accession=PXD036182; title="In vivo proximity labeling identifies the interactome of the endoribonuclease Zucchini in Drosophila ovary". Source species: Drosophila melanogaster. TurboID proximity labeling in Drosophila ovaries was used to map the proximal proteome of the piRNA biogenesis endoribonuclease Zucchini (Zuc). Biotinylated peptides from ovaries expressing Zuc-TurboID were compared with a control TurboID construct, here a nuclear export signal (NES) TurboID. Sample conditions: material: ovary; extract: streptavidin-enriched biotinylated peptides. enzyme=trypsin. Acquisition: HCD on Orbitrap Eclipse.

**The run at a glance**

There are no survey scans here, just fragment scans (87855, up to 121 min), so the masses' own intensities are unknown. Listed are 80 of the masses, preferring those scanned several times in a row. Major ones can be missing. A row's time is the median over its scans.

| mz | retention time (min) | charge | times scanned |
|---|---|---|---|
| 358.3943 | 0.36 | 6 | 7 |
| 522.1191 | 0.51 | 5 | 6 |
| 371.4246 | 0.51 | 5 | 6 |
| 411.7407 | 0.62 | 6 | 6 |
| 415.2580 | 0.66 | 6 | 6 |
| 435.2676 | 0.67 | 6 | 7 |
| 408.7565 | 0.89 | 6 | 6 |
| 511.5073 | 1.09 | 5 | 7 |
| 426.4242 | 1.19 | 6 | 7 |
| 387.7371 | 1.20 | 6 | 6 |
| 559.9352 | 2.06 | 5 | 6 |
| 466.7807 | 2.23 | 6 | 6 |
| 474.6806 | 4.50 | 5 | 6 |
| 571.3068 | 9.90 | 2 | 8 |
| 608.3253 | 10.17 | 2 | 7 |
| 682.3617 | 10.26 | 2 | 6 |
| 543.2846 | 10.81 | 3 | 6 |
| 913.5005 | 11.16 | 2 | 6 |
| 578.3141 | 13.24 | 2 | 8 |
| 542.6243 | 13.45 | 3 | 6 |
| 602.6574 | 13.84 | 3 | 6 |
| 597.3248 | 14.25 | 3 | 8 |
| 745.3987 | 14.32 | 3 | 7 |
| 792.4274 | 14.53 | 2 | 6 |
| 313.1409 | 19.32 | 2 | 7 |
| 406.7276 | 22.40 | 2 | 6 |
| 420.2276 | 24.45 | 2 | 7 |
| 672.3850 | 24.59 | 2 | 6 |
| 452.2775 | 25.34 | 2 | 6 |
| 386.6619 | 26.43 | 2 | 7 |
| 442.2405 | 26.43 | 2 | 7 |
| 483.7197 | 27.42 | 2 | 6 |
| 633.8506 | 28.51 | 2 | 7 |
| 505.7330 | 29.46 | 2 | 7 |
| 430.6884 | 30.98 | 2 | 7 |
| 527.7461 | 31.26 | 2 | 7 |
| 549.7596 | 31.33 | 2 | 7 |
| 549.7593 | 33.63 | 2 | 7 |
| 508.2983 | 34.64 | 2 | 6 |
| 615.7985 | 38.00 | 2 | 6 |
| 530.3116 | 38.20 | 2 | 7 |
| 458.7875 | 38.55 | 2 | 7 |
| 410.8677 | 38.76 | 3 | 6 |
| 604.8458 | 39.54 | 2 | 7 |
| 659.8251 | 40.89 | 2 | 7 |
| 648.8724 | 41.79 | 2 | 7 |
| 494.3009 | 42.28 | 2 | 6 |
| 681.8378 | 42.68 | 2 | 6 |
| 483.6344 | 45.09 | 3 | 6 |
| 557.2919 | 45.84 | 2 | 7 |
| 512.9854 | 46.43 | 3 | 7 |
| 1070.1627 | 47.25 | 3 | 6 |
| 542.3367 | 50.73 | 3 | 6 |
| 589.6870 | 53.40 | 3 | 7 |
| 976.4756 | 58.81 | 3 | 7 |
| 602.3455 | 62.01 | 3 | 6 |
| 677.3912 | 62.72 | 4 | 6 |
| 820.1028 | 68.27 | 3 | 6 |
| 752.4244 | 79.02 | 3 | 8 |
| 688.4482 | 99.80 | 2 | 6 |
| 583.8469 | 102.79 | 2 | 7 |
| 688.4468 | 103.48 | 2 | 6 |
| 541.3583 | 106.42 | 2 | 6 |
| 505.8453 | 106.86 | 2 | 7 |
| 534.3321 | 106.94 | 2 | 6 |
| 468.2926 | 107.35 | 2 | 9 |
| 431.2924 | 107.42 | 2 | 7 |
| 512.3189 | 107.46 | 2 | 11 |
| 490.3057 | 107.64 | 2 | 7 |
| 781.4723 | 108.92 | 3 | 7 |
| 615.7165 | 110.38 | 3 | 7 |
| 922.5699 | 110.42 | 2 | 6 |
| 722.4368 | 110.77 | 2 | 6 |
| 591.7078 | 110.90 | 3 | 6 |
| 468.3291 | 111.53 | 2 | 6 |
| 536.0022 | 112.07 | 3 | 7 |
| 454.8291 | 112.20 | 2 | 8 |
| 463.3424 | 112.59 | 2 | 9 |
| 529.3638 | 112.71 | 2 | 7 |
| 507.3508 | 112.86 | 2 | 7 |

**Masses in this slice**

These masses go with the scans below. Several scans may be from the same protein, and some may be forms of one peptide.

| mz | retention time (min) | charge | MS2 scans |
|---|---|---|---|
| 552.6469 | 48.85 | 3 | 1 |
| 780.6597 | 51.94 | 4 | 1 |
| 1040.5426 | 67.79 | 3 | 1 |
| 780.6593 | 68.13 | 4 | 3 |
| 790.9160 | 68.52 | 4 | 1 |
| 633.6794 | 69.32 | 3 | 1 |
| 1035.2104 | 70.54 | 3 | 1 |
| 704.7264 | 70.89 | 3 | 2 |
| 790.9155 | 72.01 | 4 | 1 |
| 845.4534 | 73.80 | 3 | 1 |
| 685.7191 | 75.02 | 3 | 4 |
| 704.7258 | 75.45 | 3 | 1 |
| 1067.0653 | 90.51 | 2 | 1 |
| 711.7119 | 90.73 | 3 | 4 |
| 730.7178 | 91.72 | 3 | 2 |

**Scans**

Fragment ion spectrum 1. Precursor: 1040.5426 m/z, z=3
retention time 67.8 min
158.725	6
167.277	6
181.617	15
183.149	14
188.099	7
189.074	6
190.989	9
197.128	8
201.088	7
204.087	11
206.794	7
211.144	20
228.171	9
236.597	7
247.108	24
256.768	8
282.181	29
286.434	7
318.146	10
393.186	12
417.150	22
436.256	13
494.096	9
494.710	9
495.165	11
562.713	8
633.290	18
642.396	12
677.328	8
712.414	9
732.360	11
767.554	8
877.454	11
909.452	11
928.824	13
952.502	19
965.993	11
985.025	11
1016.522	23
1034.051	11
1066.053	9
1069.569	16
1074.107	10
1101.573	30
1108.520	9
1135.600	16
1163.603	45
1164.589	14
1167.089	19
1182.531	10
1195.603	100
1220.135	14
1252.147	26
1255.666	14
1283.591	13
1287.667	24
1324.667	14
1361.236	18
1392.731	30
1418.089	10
Top hit: YTAPLAIGMAVTLGHLGTIRYTGASM[Oxidation]NPAR
Confidence in the match: highly likely, 90%
Other candidates: none in contention
Protein: MIP17260p (Prip, D3DMU9)
Fragment matches: b2-H2O = 247.108, int(APL) = 282.181, b3-H2O = 318.146, y17-CH4SO++ = 877.454, y17++ = 909.452, y27+++ = 928.824, y28+++ = 952.502, y18++ = 965.993, y19++ = 1016.522, y20-CH4SO++ = 1034.051, y20++ = 1066.053, y21-CH4SO++ = 1069.569, y21++ = 1101.573, y23-CH4SO++ = 1163.603, y22++ = 1167.089, y23++ = 1195.603, y24++ = 1252.147, y25-CH4SO++ = 1255.666, y25++ = 1287.667, y27++ = 1392.731

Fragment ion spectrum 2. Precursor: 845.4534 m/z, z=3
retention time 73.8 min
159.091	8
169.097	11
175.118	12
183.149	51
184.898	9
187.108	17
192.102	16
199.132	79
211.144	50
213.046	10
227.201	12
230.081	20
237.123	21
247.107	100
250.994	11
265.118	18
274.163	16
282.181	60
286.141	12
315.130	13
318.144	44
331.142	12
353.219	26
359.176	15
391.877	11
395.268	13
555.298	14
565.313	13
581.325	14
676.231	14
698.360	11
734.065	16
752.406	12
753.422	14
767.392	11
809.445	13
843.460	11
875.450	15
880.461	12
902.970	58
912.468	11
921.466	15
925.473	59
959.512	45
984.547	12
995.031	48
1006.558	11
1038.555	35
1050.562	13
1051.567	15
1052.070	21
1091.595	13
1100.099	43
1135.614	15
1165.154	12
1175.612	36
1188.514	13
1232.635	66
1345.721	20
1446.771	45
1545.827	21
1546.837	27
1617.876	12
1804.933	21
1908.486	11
Compared with scan 1, this peptide measures about 585.27 Da lighter. Shifted by that mass, divided by the ion's charge: scan 1's y23++ to 902.970 (y18++ here), y24++ to 959.512 (y19++ here), y25++ to 995.031 (y20++ here), y27++ to 1100.099 (y22++ here).
Top hit: YTAPLAIGMAVTLGHLGTIRYTGAS
Confidence in the match: almost certain, 99%
Other candidates: none in contention
Protein: MIP17260p (Prip, D3DMU9)
Fragment matches: int(AP) = 169.097, int(PL-CO) = 183.149, int(PL) = 211.144, a2 = 237.123, b2-H2O = 247.107, b2 = 265.118, int(APL) = 282.181, b3-H2O = 318.144, int(APLA) = 353.219, int(GMAV) = 359.176, y18++ = 902.970, y9 = 925.473, y19++ = 959.512, y20++ = 995.031, y10 = 1038.555, y21++ = 1051.567, y21++ iso1 = 1052.070, b21-H2O++ = 1091.595, y22++ = 1100.099, y23++ = 1135.614, y11 = 1175.612, y12 = 1232.635, y13 = 1345.721, y14 = 1446.771, y15 = 1545.827, y15 iso1 = 1546.837, y18 = 1804.933

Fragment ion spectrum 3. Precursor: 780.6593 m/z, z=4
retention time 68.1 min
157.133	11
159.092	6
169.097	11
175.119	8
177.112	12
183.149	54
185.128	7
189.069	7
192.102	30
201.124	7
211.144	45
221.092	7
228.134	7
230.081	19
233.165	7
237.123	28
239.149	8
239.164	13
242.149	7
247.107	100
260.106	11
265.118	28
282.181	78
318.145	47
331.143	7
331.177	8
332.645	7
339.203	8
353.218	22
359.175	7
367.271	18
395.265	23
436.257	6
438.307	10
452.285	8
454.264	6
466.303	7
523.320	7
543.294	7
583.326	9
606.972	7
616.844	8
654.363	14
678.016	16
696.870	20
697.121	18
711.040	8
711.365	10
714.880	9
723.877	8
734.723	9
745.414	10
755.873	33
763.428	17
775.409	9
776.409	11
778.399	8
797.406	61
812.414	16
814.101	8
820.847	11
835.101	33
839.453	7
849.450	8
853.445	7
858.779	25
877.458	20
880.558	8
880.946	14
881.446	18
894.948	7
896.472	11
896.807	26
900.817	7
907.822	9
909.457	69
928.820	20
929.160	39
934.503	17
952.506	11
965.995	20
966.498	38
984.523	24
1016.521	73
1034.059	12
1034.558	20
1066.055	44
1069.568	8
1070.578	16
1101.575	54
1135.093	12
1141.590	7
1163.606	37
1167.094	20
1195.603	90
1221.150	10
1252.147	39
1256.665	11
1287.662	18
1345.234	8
The same neutral mass as scan 1, at another charge and at about the same time. The peaks in common include that scan's y20++, y21++, y22++, y23++, y24++, y25++, y27+++ and y28+++.
Top hit: YTAPLAIGMAVTLGHLGTIRYTGASM[Oxidation]NPAR
Confidence in the match: almost certain, 99%
Other candidates: none in contention
Protein: MIP17260p (Prip, D3DMU9)
Fragment matches: int(LA-CO) = 157.133, int(AP) = 169.097, y1 = 175.119, int(PL-CO) = 183.149, int(LA) = 185.128, int(GM) = 189.069, int(VT) = 201.124, int(PL) = 211.144, a2 = 237.123, int(AIG) = 242.149, b2-H2O = 247.107, int(GMA) = 260.106, b2 = 265.118, int(APL) = 282.181, b3-H2O = 318.145, int(APLA) = 353.218, int(GMAV) = 359.175, int(PLAI) = 395.265, int(PLAIG) = 452.285, int(PLAIGM) = 583.326, y19+++ = 678.016, y27++++ = 696.870, y27++++ iso1 = 697.121, y20+++ = 711.040, y14-CH4SO++ = 723.877, y21+++ = 734.723, y14++ = 755.873, y22+++ = 778.399, y23+++ = 797.406, y15++ = 812.414, y24+++ = 835.101, b25+++ = 839.453, y25+++ = 858.779, y17-CH4SO++ = 877.458, y16++ = 880.946, y16++ iso1 = 881.446, y26+++ = 896.472, y26+++ iso1 = 896.807, y17++ = 909.457, y27+++ = 928.820, y27+++ iso1 = 929.160, y28+++ = 952.506, y18++ = 965.995, y18++ iso1 = 966.498, y19-CH4SO++ = 984.523, y19++ = 1016.521, y20-CH4SO++ = 1034.059, y20-CH4SO++ iso1 = 1034.558, y20++ = 1066.055, b11-H2O = 1070.578, y21++ = 1101.575, y22-CH4SO++ = 1135.093, y23-CH4SO++ = 1163.606, y22++ = 1167.094, y23++ = 1195.603, y24++ = 1252.147, y25++ = 1287.662

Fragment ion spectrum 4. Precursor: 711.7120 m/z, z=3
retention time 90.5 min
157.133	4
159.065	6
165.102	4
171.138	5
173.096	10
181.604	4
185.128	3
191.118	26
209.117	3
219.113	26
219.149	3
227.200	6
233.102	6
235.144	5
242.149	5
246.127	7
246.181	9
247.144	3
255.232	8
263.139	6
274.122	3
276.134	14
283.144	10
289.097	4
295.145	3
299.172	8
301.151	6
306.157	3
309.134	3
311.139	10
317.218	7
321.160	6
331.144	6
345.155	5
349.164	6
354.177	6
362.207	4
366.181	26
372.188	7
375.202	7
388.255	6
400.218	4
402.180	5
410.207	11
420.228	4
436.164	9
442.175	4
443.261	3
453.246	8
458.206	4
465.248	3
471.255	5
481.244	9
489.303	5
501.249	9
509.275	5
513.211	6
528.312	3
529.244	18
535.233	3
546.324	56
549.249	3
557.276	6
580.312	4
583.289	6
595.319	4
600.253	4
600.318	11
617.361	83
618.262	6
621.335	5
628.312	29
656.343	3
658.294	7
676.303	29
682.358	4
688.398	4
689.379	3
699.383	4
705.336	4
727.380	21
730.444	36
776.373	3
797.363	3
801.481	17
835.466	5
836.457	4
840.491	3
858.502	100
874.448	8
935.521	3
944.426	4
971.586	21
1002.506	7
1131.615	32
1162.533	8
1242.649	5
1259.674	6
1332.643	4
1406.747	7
Top hit: AFFYVVFQC[Carbamidomethyl]LGAIAGTAAVK
Confidence in the match: almost certain, 99%
Other candidates: none in contention
Protein: MIP17260p (Prip, D3DMU9)
Fragment matches: int(AI-CO) = 157.133, int(AI) = 185.128, a2 = 191.118, b2 = 219.113, int(VF-CO) = 219.149, int(YV-CO) = 235.144, int(LGA) = 242.149, int(C[Carbamidomethyl]L-CO) = 246.127, y2 = 246.181, int(VF) = 247.144, int(YV) = 263.139, int(C[Carbamidomethyl]L) = 274.122, int(FQ) = 276.134, int(FY-CO) = 283.144, int(QC[Carbamidomethyl]) = 289.097, int(FF) = 295.145, int(AGTA) = 301.151, int(FY) = 311.139, y3 = 317.218, int(C[Carbamidomethyl]LG) = 331.144, int(YVV) = 362.207, b3 = 366.181, int(VFQ) = 375.202, y4 = 388.255, int(QC[Carbamidomethyl]L) = 402.180, int(FYV) = 410.207, int(FQC[Carbamidomethyl]) = 436.164, int(FFY) = 458.206, y5 = 489.303, a4 = 501.249, int(FYVV) = 509.275, y6-H2O = 528.312, b4 = 529.244, int(VFQC[Carbamidomethyl]) = 535.233, y6 = 546.324, int(FQC[Carbamidomethyl]L) = 549.249, int(FFYV) = 557.276, a5 = 600.318, y7 = 617.361, y13-H2O++ = 621.335, b5 = 628.312, a6 = 699.383, b6 = 727.380, y8 = 730.444, y9 = 801.481, y10-H2O = 840.491, y10 = 858.502, b7 = 874.448, y11 = 971.586, b8 = 1002.506, y12 = 1131.615, b9 = 1162.533, y13-NH3 = 1242.649, y13 = 1259.674, b11 = 1332.643, y14 = 1406.747

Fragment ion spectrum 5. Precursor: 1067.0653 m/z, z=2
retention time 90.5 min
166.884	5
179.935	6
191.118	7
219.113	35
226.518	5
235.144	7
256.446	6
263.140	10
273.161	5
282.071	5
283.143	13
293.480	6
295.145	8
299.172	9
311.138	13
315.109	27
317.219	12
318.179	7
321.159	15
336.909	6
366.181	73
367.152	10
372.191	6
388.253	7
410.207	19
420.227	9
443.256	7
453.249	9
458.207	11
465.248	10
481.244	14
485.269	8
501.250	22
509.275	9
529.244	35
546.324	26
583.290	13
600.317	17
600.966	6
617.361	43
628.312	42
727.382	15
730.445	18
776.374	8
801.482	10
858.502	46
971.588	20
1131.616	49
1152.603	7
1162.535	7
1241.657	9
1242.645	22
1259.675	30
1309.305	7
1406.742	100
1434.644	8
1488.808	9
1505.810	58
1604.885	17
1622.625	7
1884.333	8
Same neutral mass as scan 4, at another charge and at about the same time. The peaks in common include scan 4's y7, y8, y9, y10, y11, y12, y13 and y14.
Top hit: AFFYVVFQC[Carbamidomethyl]LGAIAGTAAVK
Confidence in the match: almost certain, 99%
Other candidates: none in contention
Protein: MIP17260p (Prip, D3DMU9)
Fragment matches: a2 = 191.118, b2 = 219.113, int(YV-CO) = 235.144, int(YV) = 263.140, int(FY-CO) = 283.143, int(FF) = 295.145, int(FY) = 311.138, y3 = 317.219, b3 = 366.181, y4 = 388.253, int(FYV) = 410.207, int(FFY) = 458.207, a4 = 501.250, int(FYVV) = 509.275, b4 = 529.244, y6 = 546.324, a5 = 600.317, y7 = 617.361, b5 = 628.312, b6 = 727.382, y8 = 730.445, y9 = 801.482, y10 = 858.502, y11 = 971.588, y12 = 1131.616, b9 = 1162.535, y13-H2O = 1241.657, y13-NH3 = 1242.645, y13 = 1259.675, y14 = 1406.742, y15 = 1505.810, y16 = 1604.885

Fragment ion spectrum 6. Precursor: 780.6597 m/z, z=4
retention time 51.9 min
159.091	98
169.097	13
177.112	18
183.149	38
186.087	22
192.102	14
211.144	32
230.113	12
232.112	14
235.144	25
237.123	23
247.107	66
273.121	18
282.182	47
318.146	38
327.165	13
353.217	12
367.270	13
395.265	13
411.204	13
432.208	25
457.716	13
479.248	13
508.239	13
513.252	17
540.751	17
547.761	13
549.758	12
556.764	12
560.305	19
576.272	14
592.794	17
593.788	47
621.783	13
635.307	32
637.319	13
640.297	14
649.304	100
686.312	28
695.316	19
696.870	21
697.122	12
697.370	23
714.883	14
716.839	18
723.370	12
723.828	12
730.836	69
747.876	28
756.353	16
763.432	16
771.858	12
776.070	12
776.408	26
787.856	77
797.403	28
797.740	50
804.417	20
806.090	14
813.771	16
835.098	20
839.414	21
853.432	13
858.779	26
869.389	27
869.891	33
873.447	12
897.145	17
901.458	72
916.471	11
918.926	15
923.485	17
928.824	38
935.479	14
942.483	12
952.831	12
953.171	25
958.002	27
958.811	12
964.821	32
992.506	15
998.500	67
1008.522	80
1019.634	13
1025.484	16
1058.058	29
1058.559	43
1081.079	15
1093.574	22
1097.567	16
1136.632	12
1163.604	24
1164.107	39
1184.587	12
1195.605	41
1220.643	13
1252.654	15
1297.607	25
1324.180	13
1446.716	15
The same precursor as scan 3, but 16 min earlier. A modification may sit on another residue here, which would move the fragments between the two sites. Recurring here: scan 3's y23++, y23+++, y24+++, y25+++, y27+++ and y27++++.
Top hit: YTAPLAIGM[Oxidation]AVTLGHLGTIRYTGASMNPAR
Confidence in the match: highly likely, 90%
Other candidates: none in contention
Protein: MIP17260p (Prip, D3DMU9)
Fragment matches: int(TGA) = 230.113, a2 = 237.123, b2-H2O = 247.107, int(APL) = 282.182, b3-H2O = 318.146, int(APLA) = 353.217, int(PLAI) = 395.265, y27++++ = 696.870, y27++++ iso1 = 697.122, y27++++ iso2 = 697.370, y14++ = 747.876, y23+++ = 797.403, y23+++ iso1 = 797.740, y15++ = 804.417, y24+++ = 835.098, y25+++ = 858.779, y17++ = 901.458, y27+++ = 928.824, y18++ = 958.002, y19++ = 1008.522, y20++ = 1058.058, y20++ iso1 = 1058.559, y21++ = 1093.574, y23-CH4SO++ = 1163.604, y23-CH4SO++ iso1 = 1164.107, y23++ = 1195.605

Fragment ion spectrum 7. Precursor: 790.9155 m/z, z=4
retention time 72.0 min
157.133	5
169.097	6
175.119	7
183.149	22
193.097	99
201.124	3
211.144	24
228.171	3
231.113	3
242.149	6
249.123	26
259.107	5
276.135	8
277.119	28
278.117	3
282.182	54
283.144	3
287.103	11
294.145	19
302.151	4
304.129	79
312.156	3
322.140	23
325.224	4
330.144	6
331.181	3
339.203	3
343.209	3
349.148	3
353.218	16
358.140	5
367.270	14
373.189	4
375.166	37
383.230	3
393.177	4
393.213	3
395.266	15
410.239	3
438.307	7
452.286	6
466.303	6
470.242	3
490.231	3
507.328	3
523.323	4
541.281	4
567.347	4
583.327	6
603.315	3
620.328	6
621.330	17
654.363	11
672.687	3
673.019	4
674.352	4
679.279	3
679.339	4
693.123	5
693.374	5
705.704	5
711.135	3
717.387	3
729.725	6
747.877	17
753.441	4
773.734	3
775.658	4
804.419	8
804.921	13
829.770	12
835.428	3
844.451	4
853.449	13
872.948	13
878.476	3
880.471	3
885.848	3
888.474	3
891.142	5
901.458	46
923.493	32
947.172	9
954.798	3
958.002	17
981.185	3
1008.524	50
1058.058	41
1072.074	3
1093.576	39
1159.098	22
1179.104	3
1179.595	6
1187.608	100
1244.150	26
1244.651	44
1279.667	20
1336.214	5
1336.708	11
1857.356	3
Compared with scan 6, the neutral mass is about 41.02 Da heavier. Recurring here: that scan's y14++, y15++, y17++, y18++, y19++, y20++ and y21++.
Top hit: [Carbamidomethyl]-YTAPLAIGMAVTLGHLGTIRYTGASMNPAR
Confidence in the match: about even, 60%
Other candidates: none in contention
Protein: MIP17260p (Prip, D3DMU9), if the peptide is right
Fragment matches: int(AP) = 169.097, y1 = 175.119, int(PL-CO) = 183.149, a1 = 193.097, int(VT) = 201.124, int(PL) = 211.144, int(AIG) = 242.149, int(APL) = 282.182, a2 = 294.145, int(IGM) = 302.151, b2-H2O = 304.129, b2 = 322.140, y3 = 343.209, int(APLA) = 353.218, int(AIGM) = 373.189, b3-H2O = 375.166, int(TAPL) = 383.230, b3 = 393.177, int(PLAI) = 395.266, int(PLAIG) = 452.286, b4 = 490.231, int(PLAIGM) = 583.327, b5 = 603.315, y19+++ = 672.687, y19+++ iso1 = 673.019, b6 = 674.352, y20+++ = 705.704, y14++ = 747.877, y15++ = 804.419, y15++ iso1 = 804.921, y24+++ = 829.770, b8 = 844.451, y25+++ = 853.449, y16++ = 872.948, y26+++ = 891.142, y17++ = 901.458, y27+++ = 923.493, y28+++ = 947.172, y18++ = 958.002, y19++ = 1008.524, y20++ = 1058.058, y21++ = 1093.576, y22++ = 1159.098, y23-NH3++ = 1179.104, y23++ = 1187.608, y24++ = 1244.150, y24++ iso1 = 1244.651, y25++ = 1279.667, y26++ = 1336.214, y26++ iso1 = 1336.708

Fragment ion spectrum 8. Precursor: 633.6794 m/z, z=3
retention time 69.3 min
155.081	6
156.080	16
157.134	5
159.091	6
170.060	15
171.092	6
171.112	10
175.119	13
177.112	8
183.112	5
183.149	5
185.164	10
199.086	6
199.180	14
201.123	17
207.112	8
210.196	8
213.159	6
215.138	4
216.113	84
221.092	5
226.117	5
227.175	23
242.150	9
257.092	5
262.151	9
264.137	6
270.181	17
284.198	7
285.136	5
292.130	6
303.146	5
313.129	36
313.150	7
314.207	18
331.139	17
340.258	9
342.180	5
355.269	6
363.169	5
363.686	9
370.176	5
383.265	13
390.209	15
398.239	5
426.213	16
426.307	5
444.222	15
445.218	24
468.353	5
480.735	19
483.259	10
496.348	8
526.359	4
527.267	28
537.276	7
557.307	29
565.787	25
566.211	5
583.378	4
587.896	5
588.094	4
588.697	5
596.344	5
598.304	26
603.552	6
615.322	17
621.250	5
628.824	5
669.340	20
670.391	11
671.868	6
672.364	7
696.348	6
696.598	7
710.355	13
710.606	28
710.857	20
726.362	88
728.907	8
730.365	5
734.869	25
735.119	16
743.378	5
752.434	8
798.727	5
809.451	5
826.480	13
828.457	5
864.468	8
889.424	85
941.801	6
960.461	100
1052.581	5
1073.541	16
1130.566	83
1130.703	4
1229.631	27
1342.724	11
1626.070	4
Top hit: [Carbamidomethyl]-WSLLLVGIAYGAAHQSR
Confidence in the match: highly likely, 90%
Other candidates: none in contention
Protein: ATP synthase F(0) complex subunit e, mitochondrial (ATPsynE, O77134)
Fragment matches: W immonium = 159.091, int(GI) = 171.112, y1 = 175.119, int(SL-H2O) = 183.112, int(LV-CO) = 185.164, int(LL-CO) = 199.180, int(SL) = 201.123, int(LV) = 213.159, a1 = 216.113, int(YG) = 221.092, int(LL) = 227.175, int(GIA) = 242.150, y2 = 262.151, y4++ = 264.137, int(LVG) = 270.181, int(AYG) = 292.130, a2 = 303.146, b2-H2O = 313.129, int(SLL) = 314.207, b2 = 331.139, int(LLL) = 340.258, y7++ = 363.686, int(LLVG) = 383.265, y3 = 390.209, b3-H2O = 426.213, b3 = 444.222, y8++ = 445.218, y9++ = 480.735, y4 = 527.267, y10++ = 537.276, b4 = 557.307, y11++ = 565.787, y5 = 598.304, y12++ = 615.322, y6 = 669.340, b5 = 670.391, y13++ = 671.868, y13++ iso1 = 672.364, y7 = 726.362, b7 = 826.480, y16++ = 828.457, y8 = 889.424, y9 = 960.461, y10 = 1073.541, y11 = 1130.566, y12 = 1229.631, y13 = 1342.724

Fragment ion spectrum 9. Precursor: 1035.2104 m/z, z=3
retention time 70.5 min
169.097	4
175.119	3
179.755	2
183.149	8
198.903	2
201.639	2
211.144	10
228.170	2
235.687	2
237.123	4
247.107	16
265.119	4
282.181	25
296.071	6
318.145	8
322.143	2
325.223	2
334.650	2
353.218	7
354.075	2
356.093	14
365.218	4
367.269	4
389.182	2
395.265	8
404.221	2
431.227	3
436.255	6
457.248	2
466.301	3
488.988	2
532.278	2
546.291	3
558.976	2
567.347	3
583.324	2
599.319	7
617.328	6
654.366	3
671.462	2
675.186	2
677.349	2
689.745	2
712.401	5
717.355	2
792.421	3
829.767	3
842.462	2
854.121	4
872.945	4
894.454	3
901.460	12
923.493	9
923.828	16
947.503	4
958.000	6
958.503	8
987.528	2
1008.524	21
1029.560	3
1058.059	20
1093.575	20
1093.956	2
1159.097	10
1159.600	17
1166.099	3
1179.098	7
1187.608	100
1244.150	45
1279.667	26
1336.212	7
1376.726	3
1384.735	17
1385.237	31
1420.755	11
Relative to scan 1, the neutral mass is about 16.00 Da lighter. Moved by the same mass, divided by the ion's charge: scan 1's y17++ to 901.460, y18++ to 958.000, y19++ to 1008.524, y20++ to 1058.059, y21++ to 1093.575.
Top hit: YTAPLAIGMAVTLGHLGTIRYTGASMNPAR
Confidence in the match: almost certain, 99%
Other candidates: none in contention
Protein: MIP17260p (Prip, D3DMU9)
Fragment matches: int(AP) = 169.097, y1 = 175.119, int(PL-CO) = 183.149, int(PL) = 211.144, a2 = 237.123, b2-H2O = 247.107, b2 = 265.119, int(APL) = 282.181, b3-H2O = 318.145, int(APLA) = 353.218, int(PLAI) = 395.265, y4 = 457.248, b5 = 546.291, int(PLAIGM) = 583.324, b6-H2O = 599.319, b6 = 617.328, b7-H2O = 712.401, y16++ = 872.945, y17++ = 901.460, y27+++ = 923.493, y27+++ iso1 = 923.828, y18++ = 958.000, y18++ iso1 = 958.503, y19++ = 1008.524, y20++ = 1058.059, y21++ = 1093.575, y22++ = 1159.097, y22++ iso1 = 1159.600, y23-NH3++ = 1179.098, y23++ = 1187.608, y24++ = 1244.150, y25++ = 1279.667, y26++ = 1336.212, y27++ = 1384.735, y27++ iso1 = 1385.237

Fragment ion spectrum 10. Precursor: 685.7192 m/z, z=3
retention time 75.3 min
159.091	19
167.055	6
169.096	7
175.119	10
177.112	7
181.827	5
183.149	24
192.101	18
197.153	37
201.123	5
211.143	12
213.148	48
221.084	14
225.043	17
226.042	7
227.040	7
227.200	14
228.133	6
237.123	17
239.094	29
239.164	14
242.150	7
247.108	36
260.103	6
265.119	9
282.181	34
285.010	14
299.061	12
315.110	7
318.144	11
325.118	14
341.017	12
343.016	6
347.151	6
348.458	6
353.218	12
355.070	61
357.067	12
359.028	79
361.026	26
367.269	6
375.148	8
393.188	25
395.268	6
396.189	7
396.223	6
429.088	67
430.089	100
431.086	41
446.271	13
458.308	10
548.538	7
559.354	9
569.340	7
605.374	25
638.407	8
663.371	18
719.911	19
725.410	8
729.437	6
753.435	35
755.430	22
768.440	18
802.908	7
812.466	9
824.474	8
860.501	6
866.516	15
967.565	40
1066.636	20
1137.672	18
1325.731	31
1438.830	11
Against scan 2, this peptide measures about 479.20 Da lighter. Recurring here: scan 2's b2. Moved by the same mass: scan 2's y9 to 446.271 (y4 here), y10 to 559.354 (y5 here), y12 to 753.435 (y7 here), y13 to 866.516 (y8 here), y14 to 967.565 (y9 here).
Top hit: YTAPLAIGMAVTLGHLGTIR
Confidence in the match: almost certain, 99%
Other candidates: none in contention
Protein: MIP17260p (Prip, D3DMU9)
Fragment matches: y1 = 175.119, a2 = 237.123, int(AIG) = 242.150, b2-H2O = 247.108, int(GMA) = 260.103, b2 = 265.119, int(APL) = 282.181, b3-H2O = 318.144, int(APLA) = 353.218, int(PLAI) = 395.268, y4 = 446.271, y5 = 559.354, y11++ = 569.340, y13++ = 663.371, y14++ = 719.911, y7 = 753.435, y15++ = 755.430, y17++ = 860.501, y8 = 866.516, y9 = 967.565, y10 = 1066.636, y11 = 1137.672, y13 = 1325.731, y14 = 1438.830

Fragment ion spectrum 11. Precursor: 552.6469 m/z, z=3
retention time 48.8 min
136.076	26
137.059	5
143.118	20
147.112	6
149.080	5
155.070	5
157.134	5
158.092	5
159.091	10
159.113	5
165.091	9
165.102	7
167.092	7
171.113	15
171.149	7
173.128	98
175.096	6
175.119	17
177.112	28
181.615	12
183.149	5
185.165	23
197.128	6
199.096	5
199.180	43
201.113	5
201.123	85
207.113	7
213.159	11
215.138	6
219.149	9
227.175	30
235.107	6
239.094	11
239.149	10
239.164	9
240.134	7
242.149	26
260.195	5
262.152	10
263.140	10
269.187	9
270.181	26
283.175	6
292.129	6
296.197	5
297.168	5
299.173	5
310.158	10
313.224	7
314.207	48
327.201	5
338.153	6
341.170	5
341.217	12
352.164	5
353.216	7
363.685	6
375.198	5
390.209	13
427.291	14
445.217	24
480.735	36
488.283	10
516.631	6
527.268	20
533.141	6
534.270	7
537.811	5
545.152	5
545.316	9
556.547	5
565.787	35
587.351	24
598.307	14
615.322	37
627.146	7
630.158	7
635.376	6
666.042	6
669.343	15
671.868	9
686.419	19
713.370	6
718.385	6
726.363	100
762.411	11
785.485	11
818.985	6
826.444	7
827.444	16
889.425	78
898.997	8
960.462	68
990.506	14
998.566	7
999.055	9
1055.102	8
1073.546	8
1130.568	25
Compared with scan 8, the neutral mass is about 243.10 Da lighter. The peaks in common include that scan's y8++, y9, y9++, y10, y11, y11++, y12++ and y13++. Moved by the same mass: that scan's b3 to 201.123 (b2 here), b4 to 314.207 (b3 here), b5 to 427.291 (b4 here).
Top hit: SLLLVGIAYGAAHQSR
Confidence in the match: almost certain, 99%
Other candidates: none in contention
Protein: ATP synthase F(0) complex subunit e, mitochondrial (ATPsynE, O77134)
Fragment matches: Y immonium = 136.076, int(GI-CO) = 143.118, y1-NH3 = 158.092, int(GI) = 171.113, a2 = 173.128, y1 = 175.119, int(LV-CO) = 185.165, int(LL-CO) = 199.180, b2 = 201.123, int(AY-CO) = 207.113, int(LV) = 213.159, int(LL) = 227.175, int(AY) = 235.107, int(GIA) = 242.149, y2 = 262.152, int(LVG) = 270.181, int(AYG) = 292.129, b3-H2O = 296.197, b3 = 314.207, int(VGIA) = 341.217, y7++ = 363.685, y3 = 390.209, b4 = 427.291, y8++ = 445.217, y9++ = 480.735, y4 = 527.268, y11++ = 565.787, y5 = 598.307, y12++ = 615.322, y6 = 669.343, y13++ = 671.868, y7 = 726.363, y8 = 889.425, y9 = 960.462, y10 = 1073.546, y11 = 1130.568

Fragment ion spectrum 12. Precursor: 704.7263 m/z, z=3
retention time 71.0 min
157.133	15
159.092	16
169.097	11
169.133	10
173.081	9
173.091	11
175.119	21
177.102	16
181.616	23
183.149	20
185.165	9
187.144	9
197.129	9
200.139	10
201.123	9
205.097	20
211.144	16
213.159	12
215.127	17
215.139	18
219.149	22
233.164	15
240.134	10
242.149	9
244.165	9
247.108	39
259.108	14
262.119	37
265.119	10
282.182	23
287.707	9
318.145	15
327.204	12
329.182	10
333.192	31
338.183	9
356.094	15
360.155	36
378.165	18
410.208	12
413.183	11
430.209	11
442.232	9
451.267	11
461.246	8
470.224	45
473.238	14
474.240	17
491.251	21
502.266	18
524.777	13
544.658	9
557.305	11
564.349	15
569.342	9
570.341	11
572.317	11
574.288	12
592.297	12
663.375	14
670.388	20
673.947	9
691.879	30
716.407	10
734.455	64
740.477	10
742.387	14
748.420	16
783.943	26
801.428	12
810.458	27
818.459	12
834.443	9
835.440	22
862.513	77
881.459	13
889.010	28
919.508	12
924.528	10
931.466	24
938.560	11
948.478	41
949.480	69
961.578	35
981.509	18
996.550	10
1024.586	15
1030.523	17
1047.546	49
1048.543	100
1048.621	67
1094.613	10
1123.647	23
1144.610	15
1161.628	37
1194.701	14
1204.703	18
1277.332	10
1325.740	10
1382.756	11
Against scan 10, the neutral mass is about 57.02 Da heavier. Recurring here: scan 10's b2 and y1. Moved by the same mass: scan 10's y7 to 810.458, y9 to 1024.586, y10 to 1123.647, y11 to 1194.701, y13 to 1382.756.
Top hit: YTAPLAIGMAVTLGH[Carbamidomethyl]LGTIR
Confidence in the match: more likely than not, 70%
Other candidates: none in contention
Protein: MIP17260p (Prip, D3DMU9), if the peptide is right
Fragment matches: y1 = 175.119, y4-NH3++ = 215.127, b2-H2O = 247.108, b2 = 265.119, b3-H2O = 318.145, y12++ = 663.375, y13++ = 691.879, y14++ = 748.420, y15++ = 783.943, y7 = 810.458, y17++ = 889.010, y18++ = 924.528, y9 = 1024.586, y10 = 1123.647, y11 = 1194.701, y12 = 1325.740, y13 = 1382.756

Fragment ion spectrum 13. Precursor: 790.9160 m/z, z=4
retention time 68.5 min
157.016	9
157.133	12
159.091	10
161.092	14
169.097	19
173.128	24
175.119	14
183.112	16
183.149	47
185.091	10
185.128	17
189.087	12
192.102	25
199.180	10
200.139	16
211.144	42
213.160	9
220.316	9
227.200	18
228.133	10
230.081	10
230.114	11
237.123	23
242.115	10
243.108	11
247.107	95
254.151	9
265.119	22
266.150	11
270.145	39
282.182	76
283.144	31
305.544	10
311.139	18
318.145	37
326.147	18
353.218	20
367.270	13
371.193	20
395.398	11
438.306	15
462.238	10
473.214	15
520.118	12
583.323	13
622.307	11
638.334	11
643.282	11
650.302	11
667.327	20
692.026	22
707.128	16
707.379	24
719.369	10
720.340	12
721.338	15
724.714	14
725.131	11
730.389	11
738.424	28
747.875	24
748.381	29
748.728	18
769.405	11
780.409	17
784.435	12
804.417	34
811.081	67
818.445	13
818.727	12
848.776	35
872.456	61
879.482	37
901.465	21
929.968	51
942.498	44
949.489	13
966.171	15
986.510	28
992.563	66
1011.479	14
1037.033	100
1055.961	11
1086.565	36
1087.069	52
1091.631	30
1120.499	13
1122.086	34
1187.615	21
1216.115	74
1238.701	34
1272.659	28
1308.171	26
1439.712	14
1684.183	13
Against scan 9, this peptide measures about 57.03 Da heavier. The peaks in common include that scan's b2 and y1. Shifted by that mass, divided by the ion's charge: that scan's y16++ to 901.465, y17++ to 929.968, y18++ to 986.510, y19++ to 1037.033, y20++ to 1086.565.
Top hit: YTAPLAIGMAVTLGH[Carbamidomethyl]LGTIRYTGASMNPAR
Confidence in the match: highly likely, 90%
Other candidates: none in contention
Protein: MIP17260p (Prip, D3DMU9)
Fragment matches: int(LA-CO) = 157.133, int(AP) = 169.097, y1 = 175.119, int(PL-CO) = 183.149, int(LA) = 185.128, int(PL) = 211.144, int(TGA) = 230.114, a2 = 237.123, b2-H2O = 247.107, b2 = 265.119, int(TAP) = 270.145, int(APL) = 282.182, b3-H2O = 318.145, int(APLA) = 353.218, int(PLAIGM) = 583.323, y27++++ = 707.128, y27++++ iso1 = 707.379, y13++ = 719.369, y20+++ = 724.714, y14++ = 747.875, y14++ iso1 = 748.381, y15++ = 804.417, y23+++ = 811.081, y24+++ = 848.776, y25+++ = 872.456, y16++ = 901.465, y17++ = 929.968, y27+++ = 942.498, y28+++ = 966.171, y18++ = 986.510, y19++ = 1037.033, y20++ = 1086.565, y20++ iso1 = 1087.069, y21++ = 1122.086, y22++ = 1187.615, y23++ = 1216.115, y24++ = 1272.659, y25++ = 1308.171

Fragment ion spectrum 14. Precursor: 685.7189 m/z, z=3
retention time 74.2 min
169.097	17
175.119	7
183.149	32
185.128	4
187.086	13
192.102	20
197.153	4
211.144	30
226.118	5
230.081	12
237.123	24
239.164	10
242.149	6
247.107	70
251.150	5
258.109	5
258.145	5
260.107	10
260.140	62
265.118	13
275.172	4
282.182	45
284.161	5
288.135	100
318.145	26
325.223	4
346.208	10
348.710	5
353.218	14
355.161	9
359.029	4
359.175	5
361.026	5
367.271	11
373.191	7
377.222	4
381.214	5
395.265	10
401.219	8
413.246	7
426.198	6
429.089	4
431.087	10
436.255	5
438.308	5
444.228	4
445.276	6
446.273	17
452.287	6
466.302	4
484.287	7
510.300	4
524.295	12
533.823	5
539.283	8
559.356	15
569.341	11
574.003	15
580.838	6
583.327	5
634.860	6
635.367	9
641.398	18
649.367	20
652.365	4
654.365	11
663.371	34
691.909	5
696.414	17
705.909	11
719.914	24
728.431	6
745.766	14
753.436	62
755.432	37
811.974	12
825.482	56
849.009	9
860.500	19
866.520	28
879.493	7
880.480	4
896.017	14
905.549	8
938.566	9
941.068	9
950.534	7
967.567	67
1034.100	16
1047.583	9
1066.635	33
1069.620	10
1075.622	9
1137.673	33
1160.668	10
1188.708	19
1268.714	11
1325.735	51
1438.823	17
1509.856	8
Same precursor as scan 10. Recurring here: that scan's y11, y11++, y13, y13++, y14, y14++, y15++ and y17++.
Top hit: YTAPLAIGMAVTLGHLGTIR
Confidence in the match: almost certain, 99%
Other candidates: none in contention
Protein: MIP17260p (Prip, D3DMU9)
Fragment matches: int(AP) = 169.097, y1 = 175.119, int(PL-CO) = 183.149, int(LA) = 185.128, int(PL) = 211.144, a2 = 237.123, int(AIG) = 242.149, b2-H2O = 247.107, int(HL) = 251.150, int(GMA) = 260.107, b2 = 265.118, int(APL) = 282.182, b3-H2O = 318.145, y6++ = 348.710, int(APLA) = 353.218, int(GMAV) = 359.175, int(AIGM) = 373.191, y7++ = 377.222, int(PLAI) = 395.265, y4 = 446.273, int(PLAIG) = 452.287, y9++ = 484.287, y10++ = 533.823, y5 = 559.356, y11++ = 569.341, y17+++ = 574.003, int(PLAIGM) = 583.327, y12++ = 634.860, y12++ iso1 = 635.367, y13-H2O++ = 654.365, y13++ = 663.371, y6 = 696.414, y14++ = 719.914, y7 = 753.436, y15++ = 755.432, y16++ = 811.974, y17++ = 860.500, y8 = 866.520, y18++ = 896.017, y9-NH3 = 950.534, y9 = 967.567, y10 = 1066.635, y11 = 1137.673, y12 = 1268.714, y13 = 1325.735, y14 = 1438.823, y15 = 1509.856

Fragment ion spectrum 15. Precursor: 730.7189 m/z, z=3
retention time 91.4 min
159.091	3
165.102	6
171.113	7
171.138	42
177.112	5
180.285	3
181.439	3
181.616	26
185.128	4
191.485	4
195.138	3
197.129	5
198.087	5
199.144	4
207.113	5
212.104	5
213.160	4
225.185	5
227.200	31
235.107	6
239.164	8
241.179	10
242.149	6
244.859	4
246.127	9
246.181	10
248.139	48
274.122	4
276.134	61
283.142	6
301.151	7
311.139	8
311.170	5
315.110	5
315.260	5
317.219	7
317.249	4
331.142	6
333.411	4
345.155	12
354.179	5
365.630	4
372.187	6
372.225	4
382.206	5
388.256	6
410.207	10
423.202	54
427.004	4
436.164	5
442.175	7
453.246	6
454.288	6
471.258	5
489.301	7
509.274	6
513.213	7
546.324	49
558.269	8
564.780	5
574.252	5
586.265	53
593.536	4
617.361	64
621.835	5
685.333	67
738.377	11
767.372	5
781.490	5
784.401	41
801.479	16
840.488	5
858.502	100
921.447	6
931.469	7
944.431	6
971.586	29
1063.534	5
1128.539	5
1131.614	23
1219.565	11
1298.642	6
Relative to scan 5, this peptide measures about 57.02 Da heavier. The peaks in common include that scan's y3, y4, y6, y7, y9, y10, y11 and y12. Shifted by that mass: scan 5's b2 to 276.134, b3 to 423.202, b4 to 586.265, b5 to 685.333, b6 to 784.401.
Top hit: [Carbamidomethyl]-AFFYVVFQC[Carbamidomethyl]LGAIAGTAAVK
Confidence in the match: more likely than not, 75%
Other candidates: none in contention
Protein: MIP17260p (Prip, D3DMU9), if the peptide is right
Fragment matches: int(LG) = 171.113, int(AI) = 185.128, int(VV) = 199.144, int(LGA) = 242.149, int(C[Carbamidomethyl]L-CO) = 246.127, y2 = 246.181, a2 = 248.139, int(C[Carbamidomethyl]L) = 274.122, b2 = 276.134, int(FY-CO) = 283.142, int(AGTA) = 301.151, int(FY) = 311.139, y3 = 317.219, int(C[Carbamidomethyl]LG) = 331.142, y4 = 388.256, int(FYV) = 410.207, b3 = 423.202, int(FQC[Carbamidomethyl]) = 436.164, y5 = 489.301, int(FYVV) = 509.274, y6 = 546.324, a4 = 558.269, b4 = 586.265, y7 = 617.361, b5 = 685.333, b6 = 784.401, y9 = 801.479, y10-H2O = 840.488, y10 = 858.502, b7 = 931.469, y11 = 971.586, y12 = 1131.614, b9 = 1219.565

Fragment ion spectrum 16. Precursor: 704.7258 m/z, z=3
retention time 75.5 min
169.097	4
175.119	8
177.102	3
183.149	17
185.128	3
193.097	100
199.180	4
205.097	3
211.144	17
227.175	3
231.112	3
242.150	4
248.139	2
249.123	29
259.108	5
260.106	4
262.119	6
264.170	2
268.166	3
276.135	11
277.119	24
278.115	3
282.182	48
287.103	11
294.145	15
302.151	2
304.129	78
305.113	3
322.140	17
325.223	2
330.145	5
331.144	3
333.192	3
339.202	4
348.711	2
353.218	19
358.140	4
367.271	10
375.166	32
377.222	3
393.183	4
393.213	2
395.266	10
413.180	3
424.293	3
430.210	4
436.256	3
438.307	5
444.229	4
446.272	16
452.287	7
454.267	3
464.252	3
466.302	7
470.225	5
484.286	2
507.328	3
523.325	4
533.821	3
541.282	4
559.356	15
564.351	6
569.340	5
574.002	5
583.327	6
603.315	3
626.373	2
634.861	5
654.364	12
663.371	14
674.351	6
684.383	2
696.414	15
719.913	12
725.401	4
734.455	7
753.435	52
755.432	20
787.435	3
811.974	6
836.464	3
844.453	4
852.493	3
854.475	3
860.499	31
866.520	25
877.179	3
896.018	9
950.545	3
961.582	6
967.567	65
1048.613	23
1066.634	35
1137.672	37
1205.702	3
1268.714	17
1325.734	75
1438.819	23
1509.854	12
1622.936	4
Against scan 10, this peptide measures about 57.02 Da heavier. The peaks in common include scan 10's y11, y11++, y13, y13++, y14, y14++, y15++ and y17++. Moved by the same mass: scan 10's b2 to 322.140.
Top hit: [Carbamidomethyl]-YTAPLAIGMAVTLGHLGTIR
Confidence in the match: more likely than not, 70%
Other candidates: none in contention
Protein: MIP17260p (Prip, D3DMU9), if the peptide is right
Fragment matches: int(AP) = 169.097, y1 = 175.119, int(PL-CO) = 183.149, int(LA) = 185.128, a1 = 193.097, int(PL) = 211.144, int(AIG) = 242.150, int(GMA) = 260.106, int(APL) = 282.182, a2 = 294.145, int(IGM) = 302.151, b2-H2O = 304.129, b2 = 322.140, y6++ = 348.711, int(APLA) = 353.218, b3-H2O = 375.166, y7++ = 377.222, int(PLAI) = 395.266, y4 = 446.272, int(PLAIG) = 452.287, y9++ = 484.286, y10++ = 533.821, y5 = 559.356, y11++ = 569.340, y17+++ = 574.002, int(PLAIGM) = 583.327, b5 = 603.315, y12++ = 634.861, y13-H2O++ = 654.364, y13++ = 663.371, b6 = 674.351, y6 = 696.414, y14++ = 719.913, y7 = 753.435, y15++ = 755.432, b7 = 787.435, y16++ = 811.974, b8 = 844.453, y17++ = 860.499, y8 = 866.520, y18++ = 896.018, y9-NH3 = 950.545, y9 = 967.567, y10 = 1066.634, y11 = 1137.672, y12 = 1268.714, y13 = 1325.734, y14 = 1438.819, y15 = 1509.854, y16 = 1622.936

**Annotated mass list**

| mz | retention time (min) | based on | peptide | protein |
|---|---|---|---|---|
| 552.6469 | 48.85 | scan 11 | SLLLVGIAYGAAHQSR | ATPsynE |
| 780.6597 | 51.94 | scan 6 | YTAPLAIGM[Oxidation]AVTLGHLGTIRYTGASMNPAR | Prip |
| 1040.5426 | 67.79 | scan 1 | YTAPLAIGMAVTLGHLGTIRYTGASM[Oxidation]NPAR | Prip |
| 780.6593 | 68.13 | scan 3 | YTAPLAIGMAVTLGHLGTIRYTGASM[Oxidation]NPAR | Prip |
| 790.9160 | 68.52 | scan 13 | YTAPLAIGMAVTLGH[Carbamidomethyl]LGTIRYTGASMNPAR | Prip |
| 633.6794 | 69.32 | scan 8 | [Carbamidomethyl]-WSLLLVGIAYGAAHQSR | ATPsynE |
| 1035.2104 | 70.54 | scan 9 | YTAPLAIGMAVTLGHLGTIRYTGASMNPAR | Prip |
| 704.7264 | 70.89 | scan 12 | YTAPLAIGMAVTLGH[Carbamidomethyl]LGTIR (uncertain) | Prip, if the peptide is right |
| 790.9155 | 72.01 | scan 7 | [Carbamidomethyl]-YTAPLAIGMAVTLGHLGTIRYTGASMNPAR (uncertain) | Prip, if the peptide is right |
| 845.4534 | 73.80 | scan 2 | YTAPLAIGMAVTLGHLGTIRYTGAS | Prip |
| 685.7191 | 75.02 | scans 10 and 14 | YTAPLAIGMAVTLGHLGTIR | Prip |
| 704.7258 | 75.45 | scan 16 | [Carbamidomethyl]-YTAPLAIGMAVTLGHLGTIR (uncertain) | Prip, if the peptide is right |
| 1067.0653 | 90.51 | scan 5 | AFFYVVFQC[Carbamidomethyl]LGAIAGTAAVK | Prip |
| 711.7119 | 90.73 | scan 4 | AFFYVVFQC[Carbamidomethyl]LGAIAGTAAVK | Prip |
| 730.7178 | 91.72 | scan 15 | [Carbamidomethyl]-AFFYVVFQC[Carbamidomethyl]LGAIAGTAAVK (uncertain) | Prip, if the peptide is right |

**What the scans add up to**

- Scans 1, 2, 3, 4, 5, 6, 9, 10, 13 and 14: 4 peptides of MIP17260p (Prip, D3DMU9). These scans cover residues 93-112 and 165-194 of its 270 residues. Scans 7, 12, 15 and 16 may belong here too.
- Scans 8 and 11: 2 peptides of ATP synthase F(0) complex subunit e, mitochondrial (ATPsynE, O77134). These scans cover residues 17-33 of its 81 residues.